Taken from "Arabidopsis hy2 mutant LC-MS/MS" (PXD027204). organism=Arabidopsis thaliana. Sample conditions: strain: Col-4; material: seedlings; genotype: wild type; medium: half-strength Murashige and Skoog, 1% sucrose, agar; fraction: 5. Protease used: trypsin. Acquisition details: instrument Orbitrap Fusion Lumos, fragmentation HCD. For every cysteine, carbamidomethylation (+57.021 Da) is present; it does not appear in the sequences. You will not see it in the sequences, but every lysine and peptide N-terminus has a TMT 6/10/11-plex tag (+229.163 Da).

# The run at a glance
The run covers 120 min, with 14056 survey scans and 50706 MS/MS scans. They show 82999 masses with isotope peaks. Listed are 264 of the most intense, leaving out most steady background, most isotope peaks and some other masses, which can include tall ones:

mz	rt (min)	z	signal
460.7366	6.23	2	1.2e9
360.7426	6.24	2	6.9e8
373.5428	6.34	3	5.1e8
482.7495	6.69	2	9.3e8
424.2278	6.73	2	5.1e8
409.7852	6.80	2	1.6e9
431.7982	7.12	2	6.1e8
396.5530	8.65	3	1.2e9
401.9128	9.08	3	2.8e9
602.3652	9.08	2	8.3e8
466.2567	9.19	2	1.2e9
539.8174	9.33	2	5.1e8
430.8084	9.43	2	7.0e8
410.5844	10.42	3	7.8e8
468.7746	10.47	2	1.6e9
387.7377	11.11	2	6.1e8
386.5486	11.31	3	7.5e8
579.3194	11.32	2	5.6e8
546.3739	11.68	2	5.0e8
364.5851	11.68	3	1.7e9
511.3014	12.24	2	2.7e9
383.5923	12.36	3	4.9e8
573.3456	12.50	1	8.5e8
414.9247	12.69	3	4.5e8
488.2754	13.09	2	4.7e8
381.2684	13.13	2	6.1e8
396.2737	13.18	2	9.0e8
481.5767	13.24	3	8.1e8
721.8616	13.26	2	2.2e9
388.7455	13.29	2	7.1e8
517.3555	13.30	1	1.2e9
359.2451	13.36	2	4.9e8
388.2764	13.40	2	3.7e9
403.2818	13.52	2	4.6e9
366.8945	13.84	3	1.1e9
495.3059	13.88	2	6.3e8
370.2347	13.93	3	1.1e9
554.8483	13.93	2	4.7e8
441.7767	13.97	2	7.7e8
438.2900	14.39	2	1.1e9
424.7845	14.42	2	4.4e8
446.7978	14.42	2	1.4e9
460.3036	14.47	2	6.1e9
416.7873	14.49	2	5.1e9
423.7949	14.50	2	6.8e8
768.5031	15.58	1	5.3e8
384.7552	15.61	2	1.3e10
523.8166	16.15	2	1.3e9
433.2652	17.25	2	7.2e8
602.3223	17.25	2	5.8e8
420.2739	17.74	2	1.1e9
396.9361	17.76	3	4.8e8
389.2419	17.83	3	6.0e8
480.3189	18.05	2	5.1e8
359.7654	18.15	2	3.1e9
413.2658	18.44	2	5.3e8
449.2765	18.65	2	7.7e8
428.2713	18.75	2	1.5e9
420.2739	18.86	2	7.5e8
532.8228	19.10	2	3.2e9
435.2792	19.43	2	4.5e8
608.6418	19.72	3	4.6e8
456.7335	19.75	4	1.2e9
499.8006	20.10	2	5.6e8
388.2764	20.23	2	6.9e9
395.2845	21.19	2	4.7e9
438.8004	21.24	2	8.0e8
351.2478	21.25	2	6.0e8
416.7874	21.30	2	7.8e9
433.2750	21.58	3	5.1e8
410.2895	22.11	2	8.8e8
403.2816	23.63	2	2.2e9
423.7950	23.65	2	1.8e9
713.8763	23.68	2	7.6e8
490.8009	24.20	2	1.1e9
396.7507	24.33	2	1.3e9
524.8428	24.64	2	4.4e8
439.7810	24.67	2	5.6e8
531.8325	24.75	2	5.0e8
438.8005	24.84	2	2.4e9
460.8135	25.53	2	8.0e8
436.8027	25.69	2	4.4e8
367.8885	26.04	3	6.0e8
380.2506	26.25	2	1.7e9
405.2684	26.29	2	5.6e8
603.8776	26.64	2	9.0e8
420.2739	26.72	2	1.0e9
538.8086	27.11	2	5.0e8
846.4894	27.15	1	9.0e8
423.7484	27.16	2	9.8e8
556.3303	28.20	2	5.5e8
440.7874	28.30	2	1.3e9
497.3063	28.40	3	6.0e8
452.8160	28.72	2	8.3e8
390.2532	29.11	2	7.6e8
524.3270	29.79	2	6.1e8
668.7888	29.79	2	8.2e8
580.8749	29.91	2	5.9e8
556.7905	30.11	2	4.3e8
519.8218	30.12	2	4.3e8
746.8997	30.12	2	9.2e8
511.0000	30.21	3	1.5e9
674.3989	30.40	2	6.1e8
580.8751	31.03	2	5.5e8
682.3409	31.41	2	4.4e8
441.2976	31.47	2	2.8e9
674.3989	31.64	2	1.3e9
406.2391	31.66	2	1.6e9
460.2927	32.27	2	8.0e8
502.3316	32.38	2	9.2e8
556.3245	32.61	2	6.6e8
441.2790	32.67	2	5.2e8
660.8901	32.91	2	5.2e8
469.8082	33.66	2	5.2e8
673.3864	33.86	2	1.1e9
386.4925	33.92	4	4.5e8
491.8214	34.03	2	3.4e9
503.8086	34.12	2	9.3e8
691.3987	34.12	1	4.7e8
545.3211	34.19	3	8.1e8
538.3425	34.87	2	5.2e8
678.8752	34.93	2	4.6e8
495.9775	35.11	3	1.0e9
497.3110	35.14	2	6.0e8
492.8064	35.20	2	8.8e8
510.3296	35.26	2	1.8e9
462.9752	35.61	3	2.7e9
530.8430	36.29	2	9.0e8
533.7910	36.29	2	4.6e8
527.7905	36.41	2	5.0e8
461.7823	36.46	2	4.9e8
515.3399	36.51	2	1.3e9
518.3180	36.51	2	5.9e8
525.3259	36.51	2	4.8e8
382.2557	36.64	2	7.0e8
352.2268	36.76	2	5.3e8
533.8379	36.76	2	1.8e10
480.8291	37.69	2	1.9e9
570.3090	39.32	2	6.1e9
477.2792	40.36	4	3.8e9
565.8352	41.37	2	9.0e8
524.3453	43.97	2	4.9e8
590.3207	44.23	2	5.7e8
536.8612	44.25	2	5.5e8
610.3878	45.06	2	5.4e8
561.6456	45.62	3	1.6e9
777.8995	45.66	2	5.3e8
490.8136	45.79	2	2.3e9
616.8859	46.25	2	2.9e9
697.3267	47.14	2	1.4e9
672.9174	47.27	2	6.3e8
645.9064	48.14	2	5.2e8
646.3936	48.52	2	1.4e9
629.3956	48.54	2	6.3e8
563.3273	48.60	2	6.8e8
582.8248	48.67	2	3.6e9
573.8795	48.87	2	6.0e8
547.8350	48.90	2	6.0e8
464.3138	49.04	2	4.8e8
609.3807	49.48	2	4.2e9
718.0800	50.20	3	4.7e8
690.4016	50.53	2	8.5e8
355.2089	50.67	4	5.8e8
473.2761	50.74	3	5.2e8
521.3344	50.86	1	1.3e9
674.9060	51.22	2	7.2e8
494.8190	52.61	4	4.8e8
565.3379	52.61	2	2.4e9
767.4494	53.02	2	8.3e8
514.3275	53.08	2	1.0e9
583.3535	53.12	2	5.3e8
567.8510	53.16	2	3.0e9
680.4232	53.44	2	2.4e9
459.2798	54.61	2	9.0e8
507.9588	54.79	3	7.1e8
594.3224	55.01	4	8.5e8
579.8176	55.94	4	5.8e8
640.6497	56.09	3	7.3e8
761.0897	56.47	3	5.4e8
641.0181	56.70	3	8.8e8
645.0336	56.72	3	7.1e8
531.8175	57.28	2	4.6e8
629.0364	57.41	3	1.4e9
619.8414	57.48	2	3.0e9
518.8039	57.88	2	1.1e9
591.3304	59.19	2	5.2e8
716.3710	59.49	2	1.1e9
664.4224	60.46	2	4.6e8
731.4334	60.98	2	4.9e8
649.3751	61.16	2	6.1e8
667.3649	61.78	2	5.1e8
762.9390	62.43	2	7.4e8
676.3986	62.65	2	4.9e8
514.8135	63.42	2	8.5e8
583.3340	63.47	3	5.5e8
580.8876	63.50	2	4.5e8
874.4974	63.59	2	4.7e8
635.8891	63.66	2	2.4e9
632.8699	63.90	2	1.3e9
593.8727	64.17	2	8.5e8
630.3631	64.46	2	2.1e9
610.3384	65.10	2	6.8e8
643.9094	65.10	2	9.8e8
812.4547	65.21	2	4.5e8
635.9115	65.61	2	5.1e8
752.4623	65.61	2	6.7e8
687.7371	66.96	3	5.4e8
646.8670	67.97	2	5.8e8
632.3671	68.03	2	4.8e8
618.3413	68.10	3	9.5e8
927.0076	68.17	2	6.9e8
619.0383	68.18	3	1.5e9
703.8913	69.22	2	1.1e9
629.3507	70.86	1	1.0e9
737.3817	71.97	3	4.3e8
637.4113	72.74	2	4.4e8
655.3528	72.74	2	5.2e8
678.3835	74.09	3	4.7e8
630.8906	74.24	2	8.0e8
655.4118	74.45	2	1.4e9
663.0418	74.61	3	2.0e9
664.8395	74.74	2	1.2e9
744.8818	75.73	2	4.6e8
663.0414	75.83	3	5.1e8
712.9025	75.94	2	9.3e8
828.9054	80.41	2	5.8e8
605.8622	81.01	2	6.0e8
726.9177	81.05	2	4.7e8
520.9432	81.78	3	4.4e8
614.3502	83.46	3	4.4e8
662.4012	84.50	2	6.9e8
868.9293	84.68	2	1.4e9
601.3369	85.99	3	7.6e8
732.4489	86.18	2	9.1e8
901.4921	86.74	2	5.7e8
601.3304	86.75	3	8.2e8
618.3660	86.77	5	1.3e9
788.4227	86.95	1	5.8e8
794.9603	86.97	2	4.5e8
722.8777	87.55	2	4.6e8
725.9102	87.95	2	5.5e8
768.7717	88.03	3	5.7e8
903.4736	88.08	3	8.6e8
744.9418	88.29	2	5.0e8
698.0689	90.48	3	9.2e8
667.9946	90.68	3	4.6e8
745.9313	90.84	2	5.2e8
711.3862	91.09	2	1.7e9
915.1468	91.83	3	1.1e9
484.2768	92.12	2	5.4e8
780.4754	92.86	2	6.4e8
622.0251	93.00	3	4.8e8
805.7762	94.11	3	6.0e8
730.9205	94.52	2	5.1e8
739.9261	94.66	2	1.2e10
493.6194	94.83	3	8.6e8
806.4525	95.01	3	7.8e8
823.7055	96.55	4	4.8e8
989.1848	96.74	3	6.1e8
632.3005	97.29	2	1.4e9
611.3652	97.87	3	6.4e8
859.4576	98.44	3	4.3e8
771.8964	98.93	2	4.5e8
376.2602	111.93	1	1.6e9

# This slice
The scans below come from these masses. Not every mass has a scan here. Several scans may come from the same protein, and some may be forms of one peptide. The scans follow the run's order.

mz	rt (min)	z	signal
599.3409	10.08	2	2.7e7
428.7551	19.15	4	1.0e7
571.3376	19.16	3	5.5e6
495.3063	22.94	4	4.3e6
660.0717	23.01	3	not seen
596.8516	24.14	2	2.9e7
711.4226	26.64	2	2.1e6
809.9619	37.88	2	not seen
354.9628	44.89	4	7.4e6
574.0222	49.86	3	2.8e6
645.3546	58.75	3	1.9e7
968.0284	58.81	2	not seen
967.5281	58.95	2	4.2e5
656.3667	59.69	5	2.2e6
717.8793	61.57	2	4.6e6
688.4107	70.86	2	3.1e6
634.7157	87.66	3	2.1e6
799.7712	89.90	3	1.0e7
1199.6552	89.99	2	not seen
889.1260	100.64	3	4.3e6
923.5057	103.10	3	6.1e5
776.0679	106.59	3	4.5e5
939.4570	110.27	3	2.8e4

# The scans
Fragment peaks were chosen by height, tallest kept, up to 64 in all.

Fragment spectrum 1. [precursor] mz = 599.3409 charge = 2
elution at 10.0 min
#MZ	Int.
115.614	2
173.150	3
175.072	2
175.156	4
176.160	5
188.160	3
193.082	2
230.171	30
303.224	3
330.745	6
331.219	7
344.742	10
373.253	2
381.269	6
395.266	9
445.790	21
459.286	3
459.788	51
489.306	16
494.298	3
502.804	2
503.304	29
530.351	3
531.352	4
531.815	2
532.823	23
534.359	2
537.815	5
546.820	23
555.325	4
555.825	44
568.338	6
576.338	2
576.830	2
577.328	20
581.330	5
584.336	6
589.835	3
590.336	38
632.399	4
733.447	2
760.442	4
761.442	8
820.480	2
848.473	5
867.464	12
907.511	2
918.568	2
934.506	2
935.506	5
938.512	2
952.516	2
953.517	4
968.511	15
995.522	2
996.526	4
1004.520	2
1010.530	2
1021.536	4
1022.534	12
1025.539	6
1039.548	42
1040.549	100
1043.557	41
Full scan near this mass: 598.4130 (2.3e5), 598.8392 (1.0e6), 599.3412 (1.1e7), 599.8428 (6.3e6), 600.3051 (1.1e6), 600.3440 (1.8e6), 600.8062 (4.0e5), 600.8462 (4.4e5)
Peak labels: nothing assigned
Best hit: no peptide assigned

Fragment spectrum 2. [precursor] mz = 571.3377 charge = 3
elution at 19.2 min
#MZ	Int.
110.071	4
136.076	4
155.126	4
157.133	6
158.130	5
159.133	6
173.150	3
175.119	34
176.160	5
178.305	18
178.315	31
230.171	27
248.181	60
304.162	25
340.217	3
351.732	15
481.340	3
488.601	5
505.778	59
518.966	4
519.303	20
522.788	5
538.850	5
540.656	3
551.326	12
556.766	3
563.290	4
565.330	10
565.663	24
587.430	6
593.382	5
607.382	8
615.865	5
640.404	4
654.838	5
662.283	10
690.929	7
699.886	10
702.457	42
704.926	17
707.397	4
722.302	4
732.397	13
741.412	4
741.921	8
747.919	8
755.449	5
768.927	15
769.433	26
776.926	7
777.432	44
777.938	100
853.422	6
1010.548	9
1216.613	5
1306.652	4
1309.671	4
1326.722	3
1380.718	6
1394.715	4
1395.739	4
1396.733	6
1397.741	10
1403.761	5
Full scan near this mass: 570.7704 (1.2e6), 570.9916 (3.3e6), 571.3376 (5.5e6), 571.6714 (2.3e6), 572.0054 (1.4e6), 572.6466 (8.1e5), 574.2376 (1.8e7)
Peak labels:
  175.119 y1
  304.162 y2
  1010.548 y6
  505.778 y6(2+)
  563.290 y7(2+)
  587.430 b1
  702.457 b2
  351.732 b2(2+)
  640.404 b5(2+)
  704.926 b6(2+)
  565.330 parent-H2O(3+)
  565.663 parent-NH3(3+)
  707.397 int. YGKE
  136.076 immonium Y
  230.171 tag ion
Best hit: KDYGKEER
Match confidence: 0.95
Alternative assignments: none found

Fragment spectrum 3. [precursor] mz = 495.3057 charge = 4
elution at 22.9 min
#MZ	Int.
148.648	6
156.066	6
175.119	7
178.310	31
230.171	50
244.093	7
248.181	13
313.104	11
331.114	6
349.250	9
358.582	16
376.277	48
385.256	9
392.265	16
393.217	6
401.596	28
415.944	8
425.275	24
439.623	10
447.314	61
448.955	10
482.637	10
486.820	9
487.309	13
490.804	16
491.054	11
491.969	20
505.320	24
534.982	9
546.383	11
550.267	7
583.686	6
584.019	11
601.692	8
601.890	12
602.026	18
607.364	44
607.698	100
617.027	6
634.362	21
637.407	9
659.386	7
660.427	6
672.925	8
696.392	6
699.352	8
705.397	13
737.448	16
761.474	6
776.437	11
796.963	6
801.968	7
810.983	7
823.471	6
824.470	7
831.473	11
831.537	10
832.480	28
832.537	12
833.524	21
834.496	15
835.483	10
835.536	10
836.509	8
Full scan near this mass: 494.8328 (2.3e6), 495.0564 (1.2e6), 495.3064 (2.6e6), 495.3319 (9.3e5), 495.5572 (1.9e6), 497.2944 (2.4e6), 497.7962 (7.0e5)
Peak labels:
  376.277 y1
  505.320 y2
  634.362 y3
  705.397 y4
  776.437 y5
  696.392 y8(2+)
  358.582 b3(3+)
  601.890 b4(2+)
  401.596 b4(3+)
  637.407 b5(2+)
  425.275 b5(3+)
  672.925 b6(2+)
  448.955 b6(3+)
  737.448 b7(2+)
  491.969 b7(3+)
  801.968 b8(2+)
  534.982 b8(3+)
  487.309 y2-H2O
  490.804 parent-H2O(4+)
  491.054 parent-NH3(4+)
  230.171 tag ion
Best hit: KKEEAAEEK
Match confidence: 0.99
Alternative assignments: none found

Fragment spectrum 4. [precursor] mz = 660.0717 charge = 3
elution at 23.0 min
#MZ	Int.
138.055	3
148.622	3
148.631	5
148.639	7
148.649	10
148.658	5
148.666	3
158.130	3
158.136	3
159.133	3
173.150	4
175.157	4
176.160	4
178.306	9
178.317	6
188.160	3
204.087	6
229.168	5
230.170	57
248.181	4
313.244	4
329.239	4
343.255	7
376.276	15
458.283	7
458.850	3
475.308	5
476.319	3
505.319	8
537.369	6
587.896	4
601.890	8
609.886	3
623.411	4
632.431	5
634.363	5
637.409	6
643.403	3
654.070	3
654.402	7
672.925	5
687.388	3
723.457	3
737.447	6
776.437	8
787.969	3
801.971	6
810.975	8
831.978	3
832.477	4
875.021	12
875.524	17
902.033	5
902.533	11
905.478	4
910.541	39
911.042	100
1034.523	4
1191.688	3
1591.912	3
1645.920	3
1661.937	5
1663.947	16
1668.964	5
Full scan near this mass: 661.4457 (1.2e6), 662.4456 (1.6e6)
The same neutral mass as scan 3, in a different charge state and at about the same time. The peaks in common include scan 3's b5(2+), b6(2+), b7(2+), b8(2+), y1, y2, y3 and y5.
Peak labels:
  376.276 y1
  505.319 y2
  634.363 y3
  776.437 y5
  905.478 y6
  1034.523 y7
  537.369 b3(2+)
  601.890 b4(2+)
  637.409 b5(2+)
  672.925 b6(2+)
  737.447 b7(2+)
  801.971 b8(2+)
  687.388 y4-H2O
  654.070 parent-H2O(3+)
  654.402 parent-NH3(3+)
  230.170 tag ion
Best hit: KKEEAAEEK
Match confidence: 0.99
Alternative assignments: none found

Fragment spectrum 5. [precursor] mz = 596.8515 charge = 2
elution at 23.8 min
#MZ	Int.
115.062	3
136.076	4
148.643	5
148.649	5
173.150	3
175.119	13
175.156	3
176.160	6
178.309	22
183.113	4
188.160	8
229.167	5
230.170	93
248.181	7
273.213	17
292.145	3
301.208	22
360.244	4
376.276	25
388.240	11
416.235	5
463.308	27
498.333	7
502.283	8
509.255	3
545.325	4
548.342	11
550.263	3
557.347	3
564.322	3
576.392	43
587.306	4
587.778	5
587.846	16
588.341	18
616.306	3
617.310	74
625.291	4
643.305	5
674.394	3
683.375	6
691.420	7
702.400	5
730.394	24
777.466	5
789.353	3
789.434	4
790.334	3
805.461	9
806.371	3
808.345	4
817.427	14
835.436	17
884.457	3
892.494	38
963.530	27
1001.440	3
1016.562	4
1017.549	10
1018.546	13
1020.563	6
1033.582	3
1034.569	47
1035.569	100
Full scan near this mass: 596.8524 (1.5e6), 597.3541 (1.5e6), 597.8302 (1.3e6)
Peak labels:
  376.276 y1
  463.308 y2
  576.392 y3
  691.420 y4
  805.461 y5
  892.494 y6
  301.208 b1
  388.240 b2
  502.283 b3
  617.310 b4
  730.394 b5
  817.427 b6
  674.394 y4-NH3
  273.213 a1
  360.244 a2
  702.400 a5
  789.434 a6
  587.846 parent-H2O(2+)
  588.341 parent-NH3(2+)
  230.170 tag ion
Best hit: ASNDLSK
Match confidence: 0.99
Alternative assignments: none found

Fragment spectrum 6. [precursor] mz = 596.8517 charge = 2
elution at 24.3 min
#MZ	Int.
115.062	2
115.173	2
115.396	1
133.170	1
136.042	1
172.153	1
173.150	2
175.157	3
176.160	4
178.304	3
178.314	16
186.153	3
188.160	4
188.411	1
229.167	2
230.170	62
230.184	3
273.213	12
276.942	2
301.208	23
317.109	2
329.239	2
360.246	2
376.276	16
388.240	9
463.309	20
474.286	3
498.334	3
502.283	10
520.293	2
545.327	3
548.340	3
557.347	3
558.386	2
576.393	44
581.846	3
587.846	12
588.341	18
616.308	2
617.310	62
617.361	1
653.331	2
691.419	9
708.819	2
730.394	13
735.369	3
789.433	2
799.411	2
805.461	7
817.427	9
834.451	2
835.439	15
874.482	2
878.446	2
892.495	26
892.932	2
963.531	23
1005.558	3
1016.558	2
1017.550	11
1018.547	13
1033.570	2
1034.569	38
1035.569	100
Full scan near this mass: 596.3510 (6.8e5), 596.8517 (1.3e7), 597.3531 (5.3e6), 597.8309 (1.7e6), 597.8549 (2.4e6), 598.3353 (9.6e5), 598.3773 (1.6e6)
The same precursor as scan 5. Shared peaks include scan 5's b5, b6, y1, y2, y3, y4, y5 and y6.
Peak labels:
  376.276 y1
  463.309 y2
  576.393 y3
  691.419 y4
  805.461 y5
  892.495 y6
  301.208 b1
  388.240 b2
  502.283 b3
  617.310 b4
  730.394 b5
  817.427 b6
  558.386 y3-H2O
  874.482 y6-H2O
  799.411 b6-H2O
  273.213 a1
  360.246 a2
  474.286 a3
  789.433 a6
  587.846 parent-H2O(2+)
  588.341 parent-NH3(2+)
  317.109 int. SND
  230.170 tag ion
Best hit: ASNDLSK
Match confidence: 0.99
Alternative assignments: none found

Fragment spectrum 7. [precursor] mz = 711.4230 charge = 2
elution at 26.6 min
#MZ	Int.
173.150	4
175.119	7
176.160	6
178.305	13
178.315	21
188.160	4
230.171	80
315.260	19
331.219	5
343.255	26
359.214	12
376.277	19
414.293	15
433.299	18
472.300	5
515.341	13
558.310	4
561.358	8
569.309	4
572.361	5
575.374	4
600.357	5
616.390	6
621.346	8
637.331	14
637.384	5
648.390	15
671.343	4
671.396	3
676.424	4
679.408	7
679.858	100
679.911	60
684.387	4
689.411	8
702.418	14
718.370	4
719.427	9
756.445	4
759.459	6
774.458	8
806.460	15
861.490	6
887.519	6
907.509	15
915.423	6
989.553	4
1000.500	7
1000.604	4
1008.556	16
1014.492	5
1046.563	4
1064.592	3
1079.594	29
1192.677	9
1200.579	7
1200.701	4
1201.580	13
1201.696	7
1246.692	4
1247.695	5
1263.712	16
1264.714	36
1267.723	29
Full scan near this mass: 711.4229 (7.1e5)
Peak labels:
  376.277 y1
  433.299 y2
  561.358 y3
  648.390 y4
  719.427 y5
  806.460 y6
  907.509 y7
  1008.556 y8
  1079.594 y9
  343.255 b1
  414.293 b2
  515.341 b3
  616.390 b4
  774.458 b6
  861.490 b7
  989.553 b8
  1046.563 b9
  756.445 b6-H2O
  315.260 a1
  702.418 parent-H2O(2+)
  230.171 tag ion
Best hit: IATTSASQGK
Match confidence: 0.99
Alternative assignments: none found

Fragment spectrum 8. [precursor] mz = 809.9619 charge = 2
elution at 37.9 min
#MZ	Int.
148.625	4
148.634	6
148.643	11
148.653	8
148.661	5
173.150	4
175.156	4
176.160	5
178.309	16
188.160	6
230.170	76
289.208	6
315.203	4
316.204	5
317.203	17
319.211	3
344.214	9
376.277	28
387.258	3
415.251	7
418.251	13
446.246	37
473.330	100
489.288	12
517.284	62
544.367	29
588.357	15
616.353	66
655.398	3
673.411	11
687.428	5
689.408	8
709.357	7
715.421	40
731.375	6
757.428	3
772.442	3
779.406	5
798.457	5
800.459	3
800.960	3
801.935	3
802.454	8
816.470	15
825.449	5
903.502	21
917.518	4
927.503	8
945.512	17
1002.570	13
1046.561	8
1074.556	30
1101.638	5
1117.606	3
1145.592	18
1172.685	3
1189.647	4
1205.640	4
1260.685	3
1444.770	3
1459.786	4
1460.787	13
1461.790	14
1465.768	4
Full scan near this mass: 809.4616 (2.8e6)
Peak labels:
  376.277 y1
  473.330 y2
  544.367 y3
  673.411 y4
  802.454 y5
  903.502 y6
  1002.570 y7
  1101.638 y8
  1172.685 y9
  317.203 b1
  446.246 b2
  517.284 b3
  616.353 b4
  715.421 b5
  816.470 b6
  945.512 b7
  1074.556 b8
  1145.592 b9
  655.398 y4-H2O
  798.457 b6-H2O
  927.503 b7-H2O
  289.208 a1
  418.251 a2
  489.288 a3
  588.357 a4
  687.428 a5
  917.518 a7
  1046.561 a8
  800.459 parent-H2O(2+)
  230.170 tag ion
  800.960 parent-H2O(2+) iso1
Best hit: SEAVVTEEAPK picked at isotope +1
Match confidence: 0.99
Alternative assignments: none found

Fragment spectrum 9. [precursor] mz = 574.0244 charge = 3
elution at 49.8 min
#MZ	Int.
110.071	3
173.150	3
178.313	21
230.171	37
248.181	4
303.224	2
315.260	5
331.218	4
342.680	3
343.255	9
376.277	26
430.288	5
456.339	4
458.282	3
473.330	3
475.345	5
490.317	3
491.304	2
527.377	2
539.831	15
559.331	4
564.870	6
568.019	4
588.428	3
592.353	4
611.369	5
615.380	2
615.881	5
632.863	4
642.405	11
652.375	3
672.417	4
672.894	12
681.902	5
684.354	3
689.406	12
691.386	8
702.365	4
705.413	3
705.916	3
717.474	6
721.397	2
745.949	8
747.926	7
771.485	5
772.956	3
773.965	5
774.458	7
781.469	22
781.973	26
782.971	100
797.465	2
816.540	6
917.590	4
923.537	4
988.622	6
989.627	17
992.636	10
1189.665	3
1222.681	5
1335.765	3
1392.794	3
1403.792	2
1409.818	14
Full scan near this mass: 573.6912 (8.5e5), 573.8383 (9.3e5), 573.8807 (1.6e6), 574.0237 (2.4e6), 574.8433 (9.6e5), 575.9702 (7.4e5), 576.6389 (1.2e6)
Peak labels:
  376.277 y1
  491.304 y2
  592.353 y3
  721.397 y4
  539.831 y5(2+)
  632.863 y7(2+)
  689.406 y8(2+)
  343.255 b1
  456.339 b2
  527.377 b3
  642.405 b4
  615.380 b7(2+)
  672.894 b8(2+)
  315.260 a1
  568.019 parent-H2O(3+)
  230.171 tag ion
Best hit: ILADKETDK
Match confidence: 0.90
Alternative assignments: none found

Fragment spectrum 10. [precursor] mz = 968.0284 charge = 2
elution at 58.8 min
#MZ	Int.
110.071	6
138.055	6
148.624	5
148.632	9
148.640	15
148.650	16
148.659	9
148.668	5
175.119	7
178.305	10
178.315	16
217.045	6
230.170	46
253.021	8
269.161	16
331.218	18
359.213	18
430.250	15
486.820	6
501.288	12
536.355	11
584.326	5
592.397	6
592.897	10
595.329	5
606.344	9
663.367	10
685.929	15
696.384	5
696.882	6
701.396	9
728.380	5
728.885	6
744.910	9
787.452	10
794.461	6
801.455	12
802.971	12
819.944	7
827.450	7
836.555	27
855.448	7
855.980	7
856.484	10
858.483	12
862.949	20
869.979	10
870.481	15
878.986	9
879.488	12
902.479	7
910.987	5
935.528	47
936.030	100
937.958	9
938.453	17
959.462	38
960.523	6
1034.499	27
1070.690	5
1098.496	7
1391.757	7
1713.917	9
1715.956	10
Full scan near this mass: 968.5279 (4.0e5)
Peak labels:
  269.161 y2
  836.555 y5
  359.213 b1
  430.250 b2
  501.288 b3
  1098.496 b8
  728.380 b9(2+)
  584.326 b4-CH4SO
  1034.499 b8-CH4SO
  1391.757 b9-CH4SO
  331.218 a1
  935.528 parent-CH4SO(2+)
  110.071 immonium H
  230.170 tag ion
  728.885 b9(2+) iso1
  936.030 parent-CH4SO(2+) iso1
Best hit: EAAM(ox)ATYDKPIHI picked at isotope +1
Match confidence: 0.65
Alternative assignments: none found

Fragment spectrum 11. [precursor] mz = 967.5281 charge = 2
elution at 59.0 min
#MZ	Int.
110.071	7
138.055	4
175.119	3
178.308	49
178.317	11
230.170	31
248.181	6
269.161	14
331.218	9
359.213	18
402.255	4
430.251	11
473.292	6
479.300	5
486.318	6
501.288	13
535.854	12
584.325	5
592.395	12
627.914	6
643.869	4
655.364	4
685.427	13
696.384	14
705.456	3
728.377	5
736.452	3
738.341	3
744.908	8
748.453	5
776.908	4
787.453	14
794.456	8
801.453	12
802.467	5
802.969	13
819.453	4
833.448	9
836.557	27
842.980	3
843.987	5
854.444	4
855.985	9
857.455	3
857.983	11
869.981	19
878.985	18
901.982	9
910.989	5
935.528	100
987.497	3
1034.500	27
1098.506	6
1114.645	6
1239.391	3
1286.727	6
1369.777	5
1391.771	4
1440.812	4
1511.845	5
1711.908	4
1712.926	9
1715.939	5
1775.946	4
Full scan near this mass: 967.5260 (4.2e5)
Peak labels:
  269.161 y2
  479.300 y4
  836.557 y5
  1114.645 y7
  1286.727 y9
  643.869 y9(2+)
  359.213 b1
  430.251 b2
  501.288 b3
  1098.506 b8
  728.377 b9(2+)
  776.908 b10(2+)
  833.448 b11(2+)
  901.982 b12(2+)
  1369.777 y10-CH4SO
  1440.812 y11-CH4SO
  1511.845 y12-CH4SO
  584.325 b4-CH4SO
  655.364 b5-CH4SO
  1034.500 b8-CH4SO
  331.218 a1
  402.255 a2
  473.292 a3
  935.528 parent-CH4SO(2+)
  110.071 immonium H
  230.170 tag ion
Best hit: EAAM(ox)ATYDKPIHI
Match confidence: 0.99
Alternative assignments: none found

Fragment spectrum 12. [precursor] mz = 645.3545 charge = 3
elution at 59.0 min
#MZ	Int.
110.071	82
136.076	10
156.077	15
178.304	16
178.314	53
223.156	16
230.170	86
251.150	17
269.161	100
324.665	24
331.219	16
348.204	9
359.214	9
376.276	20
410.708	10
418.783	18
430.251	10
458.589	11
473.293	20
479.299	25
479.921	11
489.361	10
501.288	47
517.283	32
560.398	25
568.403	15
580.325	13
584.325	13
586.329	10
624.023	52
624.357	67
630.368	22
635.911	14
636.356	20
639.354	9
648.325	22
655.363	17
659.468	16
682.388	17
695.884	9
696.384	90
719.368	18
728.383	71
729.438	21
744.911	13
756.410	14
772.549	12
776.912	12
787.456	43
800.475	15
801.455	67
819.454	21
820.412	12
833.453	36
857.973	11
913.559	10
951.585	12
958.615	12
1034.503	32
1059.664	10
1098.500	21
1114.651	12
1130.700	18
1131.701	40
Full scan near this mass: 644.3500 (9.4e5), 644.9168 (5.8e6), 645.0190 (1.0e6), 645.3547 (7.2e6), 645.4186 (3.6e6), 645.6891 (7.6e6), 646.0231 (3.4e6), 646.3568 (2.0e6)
Same neutral mass as scan 11, in a different charge state and at about the same time. Recurring here: scan 11's b3, b8, b9(2+), b10(2+), b11(2+), y2, y4 and y7.
Peak labels:
  269.161 y2
  479.299 y4
  418.783 y5(2+)
  951.585 y6
  1114.651 y7
  359.214 b1
  430.251 b2
  501.288 b3
  648.325 b4
  719.368 b5
  820.412 b6
  1098.500 b8
  728.383 b9(2+)
  776.912 b10(2+)
  833.453 b11(2+)
  251.150 y2-H2O
  584.325 b4-CH4SO
  655.363 b5-CH4SO
  756.410 b6-CH4SO
  1034.503 b8-CH4SO
  331.219 a1
  473.293 a3
  624.023 parent-CH4SO(3+)
  639.354 parent-H2O(3+)
  348.204 int. PIH
  568.403 int. KPI
  636.356 int. YDK
  110.071 immonium H
  136.076 immonium Y
  230.170 tag ion
  624.357 parent-CH4SO(3+) iso1
Best hit: EAAM(ox)ATYDKPIHI
Match confidence: 0.99
Alternative assignments: none found
Apparently also in the isolation window: TGEIVALK [z=2] - y1 376.276, y2 489.361, b3 517.283, y3 560.398, b4 630.368, y4 659.468, b5 729.438, y5 772.549, b6 800.475, b7 913.559, y7 958.615

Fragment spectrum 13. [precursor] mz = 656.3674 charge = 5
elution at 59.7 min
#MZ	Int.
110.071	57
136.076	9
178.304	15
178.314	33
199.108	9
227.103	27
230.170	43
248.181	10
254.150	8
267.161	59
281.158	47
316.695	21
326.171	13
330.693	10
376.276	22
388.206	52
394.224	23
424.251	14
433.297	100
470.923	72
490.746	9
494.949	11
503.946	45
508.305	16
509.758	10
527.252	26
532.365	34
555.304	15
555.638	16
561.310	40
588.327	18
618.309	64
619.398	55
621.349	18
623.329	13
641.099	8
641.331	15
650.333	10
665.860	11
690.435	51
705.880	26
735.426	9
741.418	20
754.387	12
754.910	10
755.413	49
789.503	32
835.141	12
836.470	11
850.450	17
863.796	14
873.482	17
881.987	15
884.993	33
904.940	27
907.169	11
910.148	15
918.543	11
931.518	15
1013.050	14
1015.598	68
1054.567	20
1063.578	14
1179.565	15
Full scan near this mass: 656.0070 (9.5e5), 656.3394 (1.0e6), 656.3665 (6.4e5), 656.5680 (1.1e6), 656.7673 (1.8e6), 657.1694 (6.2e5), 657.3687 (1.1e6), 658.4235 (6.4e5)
Peak labels:
  376.276 y1
  433.297 y2
  532.365 y3
  619.398 y4
  690.435 y5
  789.503 y6
  918.543 y7
  1015.598 y8
  508.305 y8(2+)
  836.470 y14(2+)
  884.993 y15(2+)
  835.141 y19(3+)
  873.482 y20(3+)
  424.251 b2
  561.310 b3
  281.158 b3(2+)
  330.693 b4(2+)
  388.206 b5(2+)
  527.252 b7(2+)
  705.880 b8(2+)
  470.923 b8(3+)
  755.413 b9(2+)
  503.946 b9(3+)
  555.304 b11(3+)
  881.987 b12(2+)
  588.327 b12(3+)
  931.518 b13(2+)
  621.349 b13(3+)
  1013.050 b14(2+)
  1063.578 b15(2+)
  1054.567 b15-H2O(2+)
  199.108 int. PE-CO
  227.103 int. PE
  254.150 int. VPG
  326.171 int. PEV
  735.426 int. YDKV
  110.071 immonium H
  136.076 immonium Y
  230.170 tag ion
  555.638 b11(3+) iso1
Best hit: HGHVDYDKVPGVVYTHPEVASVGK
Match confidence: 0.99
Alternative assignments: none found

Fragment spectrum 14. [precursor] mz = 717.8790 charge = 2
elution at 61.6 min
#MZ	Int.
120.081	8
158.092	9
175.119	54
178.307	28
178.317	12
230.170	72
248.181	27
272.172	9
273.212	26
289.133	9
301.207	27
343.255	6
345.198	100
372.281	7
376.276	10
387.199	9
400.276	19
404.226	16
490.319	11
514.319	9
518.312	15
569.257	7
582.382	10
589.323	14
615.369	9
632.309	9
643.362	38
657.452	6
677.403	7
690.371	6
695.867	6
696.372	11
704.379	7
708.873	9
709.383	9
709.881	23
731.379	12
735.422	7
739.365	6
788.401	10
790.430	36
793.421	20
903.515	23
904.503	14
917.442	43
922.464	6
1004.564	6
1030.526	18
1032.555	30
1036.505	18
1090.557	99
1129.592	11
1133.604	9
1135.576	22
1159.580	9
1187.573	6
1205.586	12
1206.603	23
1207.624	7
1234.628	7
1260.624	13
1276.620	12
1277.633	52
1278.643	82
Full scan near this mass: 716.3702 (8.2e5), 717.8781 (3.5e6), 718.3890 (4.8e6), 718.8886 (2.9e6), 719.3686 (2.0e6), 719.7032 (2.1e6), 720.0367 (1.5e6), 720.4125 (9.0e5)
Peak labels:
  175.119 y1
  518.312 y4
  704.379 y6
  1090.557 y10
  345.198 b1
  632.309 b4
  731.379 b5
  788.401 b6
  917.442 b7
  1030.526 b8
  1129.592 b9
  1260.624 b10
  158.092 y1-NH3
  289.133 y2-NH3
  708.873 parent-H2O(2+)
  230.170 tag ion
Best hit: N(deam)GETVGEIVMR
Match confidence: 0.99
Alternative assignments: none found

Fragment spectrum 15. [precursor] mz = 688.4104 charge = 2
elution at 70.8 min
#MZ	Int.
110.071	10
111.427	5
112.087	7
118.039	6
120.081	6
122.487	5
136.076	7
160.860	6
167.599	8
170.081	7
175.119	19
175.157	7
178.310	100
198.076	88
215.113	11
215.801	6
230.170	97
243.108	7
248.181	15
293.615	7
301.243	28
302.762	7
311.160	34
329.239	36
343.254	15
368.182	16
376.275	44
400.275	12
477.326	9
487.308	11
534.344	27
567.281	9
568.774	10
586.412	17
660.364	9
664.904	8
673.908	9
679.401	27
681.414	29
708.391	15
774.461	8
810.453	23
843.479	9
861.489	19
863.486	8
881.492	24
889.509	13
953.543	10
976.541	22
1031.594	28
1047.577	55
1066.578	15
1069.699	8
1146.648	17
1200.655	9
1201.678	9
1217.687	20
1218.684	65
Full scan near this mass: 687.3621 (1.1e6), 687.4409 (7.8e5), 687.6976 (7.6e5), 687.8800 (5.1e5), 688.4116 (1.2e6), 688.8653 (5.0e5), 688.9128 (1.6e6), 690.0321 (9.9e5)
Peak labels:
  175.119 y1
  889.509 y9
  976.541 y10
  1047.577 y11
  329.239 b1
  400.275 b2
  487.308 b3
  774.461 b6
  861.489 b7
  1031.594 b9
  215.113 y2-NH3
  843.479 b7-H2O
  301.243 a1
  679.401 parent-H2O(2+)
  112.087 immonium R-NH3
  230.170 tag ion
Best hit: VASSLSSIGIGR
Match confidence: 0.50
Alternative assignments: VASSLSSLGIGR (confidence 0.50)
The I/L forms fit the peaks equally well.

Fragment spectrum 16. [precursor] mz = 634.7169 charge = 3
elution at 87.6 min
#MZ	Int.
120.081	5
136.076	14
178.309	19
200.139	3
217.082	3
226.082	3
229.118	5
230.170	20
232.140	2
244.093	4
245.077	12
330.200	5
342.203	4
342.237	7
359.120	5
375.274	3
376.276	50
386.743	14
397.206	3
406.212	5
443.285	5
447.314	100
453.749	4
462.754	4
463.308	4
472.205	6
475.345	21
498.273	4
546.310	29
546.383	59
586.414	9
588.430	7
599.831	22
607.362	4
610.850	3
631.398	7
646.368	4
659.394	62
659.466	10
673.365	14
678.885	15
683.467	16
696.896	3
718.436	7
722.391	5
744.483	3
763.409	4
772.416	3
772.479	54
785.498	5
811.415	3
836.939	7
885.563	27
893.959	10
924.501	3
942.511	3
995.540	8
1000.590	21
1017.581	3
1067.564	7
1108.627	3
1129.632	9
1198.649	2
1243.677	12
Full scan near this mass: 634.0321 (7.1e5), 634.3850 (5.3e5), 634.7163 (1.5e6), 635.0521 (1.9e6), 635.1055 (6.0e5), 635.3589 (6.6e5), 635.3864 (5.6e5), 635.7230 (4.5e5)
Peak labels:
  376.276 y1
  447.314 y2
  546.383 y3
  659.466 y4
  1017.581 y7
  546.310 b3
  659.394 b4
  772.479 b5
  885.563 b6
  1000.590 b7
  1129.632 b8
  1243.677 b9
  631.398 a4
  744.483 a5
  217.082 int. DE-CO
  226.082 int. EN-H2O
  229.118 int. LD
  244.093 int. EN
  245.077 int. DE
  342.203 int. LLD
  359.120 int. DEN
  472.205 int. LDEN
  230.170 tag ion
Best hit: TTNILLDENLVAK
Match confidence: 0.99
Alternative assignments: none found

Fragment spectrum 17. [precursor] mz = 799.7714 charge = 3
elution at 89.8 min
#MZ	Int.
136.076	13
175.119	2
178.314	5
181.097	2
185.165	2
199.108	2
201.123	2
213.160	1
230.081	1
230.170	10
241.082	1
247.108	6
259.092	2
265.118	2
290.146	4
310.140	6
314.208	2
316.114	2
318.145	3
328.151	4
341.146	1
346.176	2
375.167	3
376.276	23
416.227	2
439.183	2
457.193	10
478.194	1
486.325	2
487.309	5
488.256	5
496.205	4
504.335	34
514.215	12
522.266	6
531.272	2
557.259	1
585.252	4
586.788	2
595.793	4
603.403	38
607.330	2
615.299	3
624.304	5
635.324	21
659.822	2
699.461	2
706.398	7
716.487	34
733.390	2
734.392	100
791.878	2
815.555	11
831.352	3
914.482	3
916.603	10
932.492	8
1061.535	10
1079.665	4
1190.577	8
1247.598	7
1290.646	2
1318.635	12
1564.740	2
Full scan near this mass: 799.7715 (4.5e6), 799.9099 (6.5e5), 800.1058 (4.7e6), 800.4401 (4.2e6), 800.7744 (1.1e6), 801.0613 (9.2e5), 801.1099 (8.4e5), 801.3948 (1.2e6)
Peak labels:
  376.276 y1
  504.335 y2
  603.403 y3
  716.487 y4
  815.555 y5
  916.603 y6
  1079.665 y7
  488.256 b2
  635.324 b3
  734.392 b4
  932.492 b6
  1061.535 b7
  1190.577 b8
  1247.598 b9
  1318.635 b10
  486.325 y2-H2O
  487.309 y2-NH3
  699.461 y4-NH3
  914.482 b6-H2O
  1564.740 b12-H2O
  607.330 a3
  706.398 a4
  1290.646 a10
  181.097 int. PT-H2O
  185.165 int. VI-CO
  199.108 int. PT
  201.123 int. TV
  213.160 int. VI
  241.082 int. EE-H2O
  247.108 int. YT-H2O
  259.092 int. EE
  265.118 int. YT
  310.140 int. PTE-H2O
  314.208 int. TVI
  316.114 int. EEG
  328.151 int. PTE
  457.193 int. PTEE
  514.215 int. PTEEG
  585.252 int. PTEEGA
  136.076 immonium Y
  230.170 tag ion
Best hit: EEFVPTEEGAYTVIVQK
Match confidence: 0.99
Alternative assignments: none found

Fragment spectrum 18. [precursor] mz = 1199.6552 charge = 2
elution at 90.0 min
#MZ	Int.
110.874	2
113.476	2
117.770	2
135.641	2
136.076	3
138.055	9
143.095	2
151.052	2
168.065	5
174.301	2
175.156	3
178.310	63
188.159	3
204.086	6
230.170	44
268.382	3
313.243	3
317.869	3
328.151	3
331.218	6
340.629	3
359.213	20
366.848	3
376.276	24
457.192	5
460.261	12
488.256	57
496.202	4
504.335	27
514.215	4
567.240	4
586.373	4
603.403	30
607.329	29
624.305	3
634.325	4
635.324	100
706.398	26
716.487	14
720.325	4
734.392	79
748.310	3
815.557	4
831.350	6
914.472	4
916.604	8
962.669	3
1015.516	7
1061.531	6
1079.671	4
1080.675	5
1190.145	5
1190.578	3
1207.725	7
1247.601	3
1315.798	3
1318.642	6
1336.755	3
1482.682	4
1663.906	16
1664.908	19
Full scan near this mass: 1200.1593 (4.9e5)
Peak labels:
  376.276 y1
  504.335 y2
  603.403 y3
  716.487 y4
  815.557 y5
  916.604 y6
  1079.671 y7
  1207.725 y9
  1663.906 y13
  359.213 b1
  488.256 b2
  635.324 b3
  734.392 b4
  1061.531 b7
  1190.578 b8
  1247.601 b9
  1318.642 b10
  586.373 y3-NH3
  331.218 a1
  460.261 a2
  607.329 a3
  706.398 a4
  1190.145 parent-H2O(2+)
  328.151 int. PTE
  457.192 int. PTEE
  514.215 int. PTEEG
  136.076 immonium Y
  230.170 tag ion
  1080.675 y7 iso1
  1664.908 y13 iso1
Best hit: EEFVPTEEGAYTVIVQK picked at isotope +1
Match confidence: 0.99
Alternative assignments: none found

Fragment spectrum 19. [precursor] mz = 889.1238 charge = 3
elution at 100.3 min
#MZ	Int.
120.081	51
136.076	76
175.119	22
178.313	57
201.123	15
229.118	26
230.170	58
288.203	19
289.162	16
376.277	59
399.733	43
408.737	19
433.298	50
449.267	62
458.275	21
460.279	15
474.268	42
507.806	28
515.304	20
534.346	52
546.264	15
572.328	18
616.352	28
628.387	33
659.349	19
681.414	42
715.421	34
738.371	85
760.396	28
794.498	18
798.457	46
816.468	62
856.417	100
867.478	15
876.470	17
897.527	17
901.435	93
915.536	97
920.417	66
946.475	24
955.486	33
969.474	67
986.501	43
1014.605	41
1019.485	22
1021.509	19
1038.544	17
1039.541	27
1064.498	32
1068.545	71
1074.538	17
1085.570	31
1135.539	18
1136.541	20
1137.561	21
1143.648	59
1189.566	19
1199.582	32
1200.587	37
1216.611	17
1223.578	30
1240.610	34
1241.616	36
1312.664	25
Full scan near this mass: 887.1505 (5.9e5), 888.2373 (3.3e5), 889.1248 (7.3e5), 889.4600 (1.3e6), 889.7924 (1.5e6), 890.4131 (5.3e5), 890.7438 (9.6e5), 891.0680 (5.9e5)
Peak labels:
  175.119 y1
  288.203 y2
  474.268 y4
  920.417 y8
  1019.485 y9
  616.352 b4
  715.421 b5
  816.468 b6
  915.536 b7
  1014.605 b8
  1143.648 b9
  856.417 y8-CH4SO
  955.486 y9-CH4SO
  798.457 b6-H2O
  897.527 b7-H2O
  120.081 immonium F
  230.170 tag ion
Best hit: LGSEVTVVEFAGDIVPSM(ox)DGEIR
Match confidence: 0.99
Alternative assignments: none found

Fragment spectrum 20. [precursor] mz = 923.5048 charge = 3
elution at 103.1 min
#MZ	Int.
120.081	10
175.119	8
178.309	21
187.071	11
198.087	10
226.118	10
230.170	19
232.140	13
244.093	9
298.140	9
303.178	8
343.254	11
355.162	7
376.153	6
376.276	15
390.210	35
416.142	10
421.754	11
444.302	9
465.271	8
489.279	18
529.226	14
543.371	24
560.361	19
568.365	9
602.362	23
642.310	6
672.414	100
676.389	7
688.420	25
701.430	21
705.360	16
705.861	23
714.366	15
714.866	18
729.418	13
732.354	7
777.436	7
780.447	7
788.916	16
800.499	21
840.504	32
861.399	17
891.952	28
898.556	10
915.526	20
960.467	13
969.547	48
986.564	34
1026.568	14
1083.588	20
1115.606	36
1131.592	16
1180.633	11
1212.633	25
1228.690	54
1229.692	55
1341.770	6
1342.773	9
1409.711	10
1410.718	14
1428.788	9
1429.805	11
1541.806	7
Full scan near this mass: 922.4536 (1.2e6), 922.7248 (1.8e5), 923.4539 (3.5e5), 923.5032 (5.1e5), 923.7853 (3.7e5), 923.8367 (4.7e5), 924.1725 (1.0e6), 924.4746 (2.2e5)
Peak labels:
  175.119 y1
  232.140 y2
  303.178 y3
  390.210 y4
  489.279 y5
  602.362 y6
  701.430 y7
  800.499 y8
  915.526 y9
  986.564 y10
  1115.606 y11
  1228.690 y12
  1341.770 y13
  343.254 b1
  444.302 b2
  543.371 b3
  672.414 b4
  840.504 b6
  969.547 b7
  1026.568 b8
  1083.588 b9
  1212.633 b10
  1409.711 b12-H2O
  187.071 int. EG
  244.093 int. EGG
  298.140 int. EPA
  355.162 int. PAEG
  230.170 tag ion
  1229.692 y12 iso1
  1342.773 y13 iso1
  1410.718 b12-H2O iso1
Best hit: LTVEPAEGGEQSILEADVVLVSAGR
Match confidence: 0.99
Alternative assignments: none found

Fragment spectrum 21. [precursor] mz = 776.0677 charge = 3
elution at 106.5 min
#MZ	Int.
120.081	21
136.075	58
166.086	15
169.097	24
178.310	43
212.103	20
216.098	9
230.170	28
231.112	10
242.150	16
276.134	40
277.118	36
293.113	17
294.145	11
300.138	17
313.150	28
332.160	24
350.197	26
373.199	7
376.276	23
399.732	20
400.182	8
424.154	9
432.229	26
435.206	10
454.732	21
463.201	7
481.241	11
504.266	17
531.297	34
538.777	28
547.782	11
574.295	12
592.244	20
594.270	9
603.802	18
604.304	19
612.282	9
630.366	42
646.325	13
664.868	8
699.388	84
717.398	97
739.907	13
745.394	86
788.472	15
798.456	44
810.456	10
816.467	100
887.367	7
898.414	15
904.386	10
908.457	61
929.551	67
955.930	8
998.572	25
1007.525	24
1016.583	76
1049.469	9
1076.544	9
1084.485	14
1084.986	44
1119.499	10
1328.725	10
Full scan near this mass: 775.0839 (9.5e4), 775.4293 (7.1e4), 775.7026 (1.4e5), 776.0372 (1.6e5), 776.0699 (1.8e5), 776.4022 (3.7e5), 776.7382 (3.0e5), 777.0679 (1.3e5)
Peak labels:
  166.086 y1
  294.145 y2
  432.229 b2
  531.297 b3
  630.366 b4
  717.398 b5
  816.467 b6
  929.551 b7
  1016.583 b8
  1328.725 b11
  276.134 y2-H2O
  277.118 y2-NH3
  699.388 b5-H2O
  798.456 b6-H2O
  998.572 b8-H2O
  788.472 a6
  169.097 int. PA
  212.103 int. PN
  216.098 int. NT
  242.150 int. LQ
  293.113 int. YE
  300.138 int. PAM
  313.150 int. PNT
  400.182 int. SPNT
  424.154 int. MYE
  463.201 int. PAMY
  481.241 int. PNTPA
  592.244 int. PAMYE
  612.282 int. PNTPAM
  120.081 immonium F
  136.075 immonium Y
  230.170 tag ion
Best hit: SDVVSVLSPNTPAMYELQF
Match confidence: 0.99
Alternative assignments: none found

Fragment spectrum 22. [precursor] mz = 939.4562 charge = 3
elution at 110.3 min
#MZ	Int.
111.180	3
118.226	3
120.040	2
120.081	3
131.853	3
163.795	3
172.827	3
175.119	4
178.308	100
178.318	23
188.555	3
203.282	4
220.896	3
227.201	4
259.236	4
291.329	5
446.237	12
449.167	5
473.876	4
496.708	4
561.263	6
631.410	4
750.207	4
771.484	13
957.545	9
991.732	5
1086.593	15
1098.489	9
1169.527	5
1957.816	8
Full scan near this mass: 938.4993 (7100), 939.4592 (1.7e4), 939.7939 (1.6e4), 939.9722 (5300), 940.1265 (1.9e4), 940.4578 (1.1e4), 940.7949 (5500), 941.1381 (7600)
Peak labels:
  175.119 y1
  446.237 y4
  561.263 y5
  1098.489 y10
  1169.527 y11
  771.484 b5
  957.545 b7
  1086.593 b8
  449.167 int. FGED
  120.081 immonium F
Best hit: IDSILGEEFGEDLATAAYMN(deam)GVDR
Match confidence: 0.90
Alternative assignments: none found

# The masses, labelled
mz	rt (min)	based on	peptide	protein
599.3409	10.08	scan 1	unknown	-
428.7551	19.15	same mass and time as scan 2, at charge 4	KDYGKEER	AHA2 (or a close relative)
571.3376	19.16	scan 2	KDYGKEER	AHA2 (or a close relative)
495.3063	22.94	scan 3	KKEEAAEEK	PATL4
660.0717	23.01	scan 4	KKEEAAEEK	PATL4
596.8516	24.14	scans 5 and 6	ASNDLSK	AHA2
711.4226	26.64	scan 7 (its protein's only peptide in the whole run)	IATTSASQGK	F27K7.2 (rests on one peptide)
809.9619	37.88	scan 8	SEAVVTEEAPK picked at isotope +1	PATL4
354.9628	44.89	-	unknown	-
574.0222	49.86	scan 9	ILADKETDK	LPD1 (or a close relative)
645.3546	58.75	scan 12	EAAM(ox)ATYDKPIHI	LPD1
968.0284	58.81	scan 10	EAAM(ox)ATYDKPIHI picked at isotope +1 (uncertain)	LPD1, if the peptide is right
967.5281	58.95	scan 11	EAAM(ox)ATYDKPIHI	LPD1
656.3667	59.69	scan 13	HGHVDYDKVPGVVYTHPEVASVGK	LPD1
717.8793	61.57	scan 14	N(deam)GETVGEIVMR	AAE5 (or a close relative)
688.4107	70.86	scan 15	VASSLSSIGIGR (I or L uncertain)	AAE5 (or a close relative)
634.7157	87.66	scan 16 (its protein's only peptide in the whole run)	TTNILLDENLVAK	THE1 (or a close relative) (rests on one peptide)
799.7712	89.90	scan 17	EEFVPTEEGAYTVIVQK	PATL4
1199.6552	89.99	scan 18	EEFVPTEEGAYTVIVQK picked at isotope +1	PATL4
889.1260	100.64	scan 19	LGSEVTVVEFAGDIVPSM(ox)DGEIR	LPD1
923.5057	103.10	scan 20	LTVEPAEGGEQSILEADVVLVSAGR	LPD1
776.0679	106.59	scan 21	SDVVSVLSPNTPAMYELQF	AAE5 (or a close relative)
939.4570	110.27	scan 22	IDSILGEEFGEDLATAAYMN(deam)GVDR	PATL4

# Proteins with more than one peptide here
- Scans 2, 5 and 6: 2 peptides of ATPase 2, plasma membrane-type (AHA2, P19456). These scans cover residues 435-441 and 864-871 of its 948 residues. 1 of the peptides could also come from a close relative.
- Scans 3, 4, 8, 17, 18 and 22: 4 peptides of Patellin-4 (PATL4, Q94C59). These scans cover residues 116-124, 131-141, 253-276 and 475-491 of its 540 residues.
- Scans 9, 11, 12, 13, 19 and 20: 5 peptides of Dihydrolipoyl dehydrogenase 1, mitochondrial (LPD1, Q9M5K3). These scans cover residues 236-258, 290-314, 380-403, 440-448 and 495-507 of its 507 residues. 1 of the peptides could also come from a close relative. Scan 10 may belong here too.
- Scans 14, 15 and 21: 3 peptides of Probable acyl-activating enzyme 5, peroxisomal (AAE5, Q9FFE6). These scans cover residues 53-83 and 385-395 of its 552 residues. Each could also come from a close relative.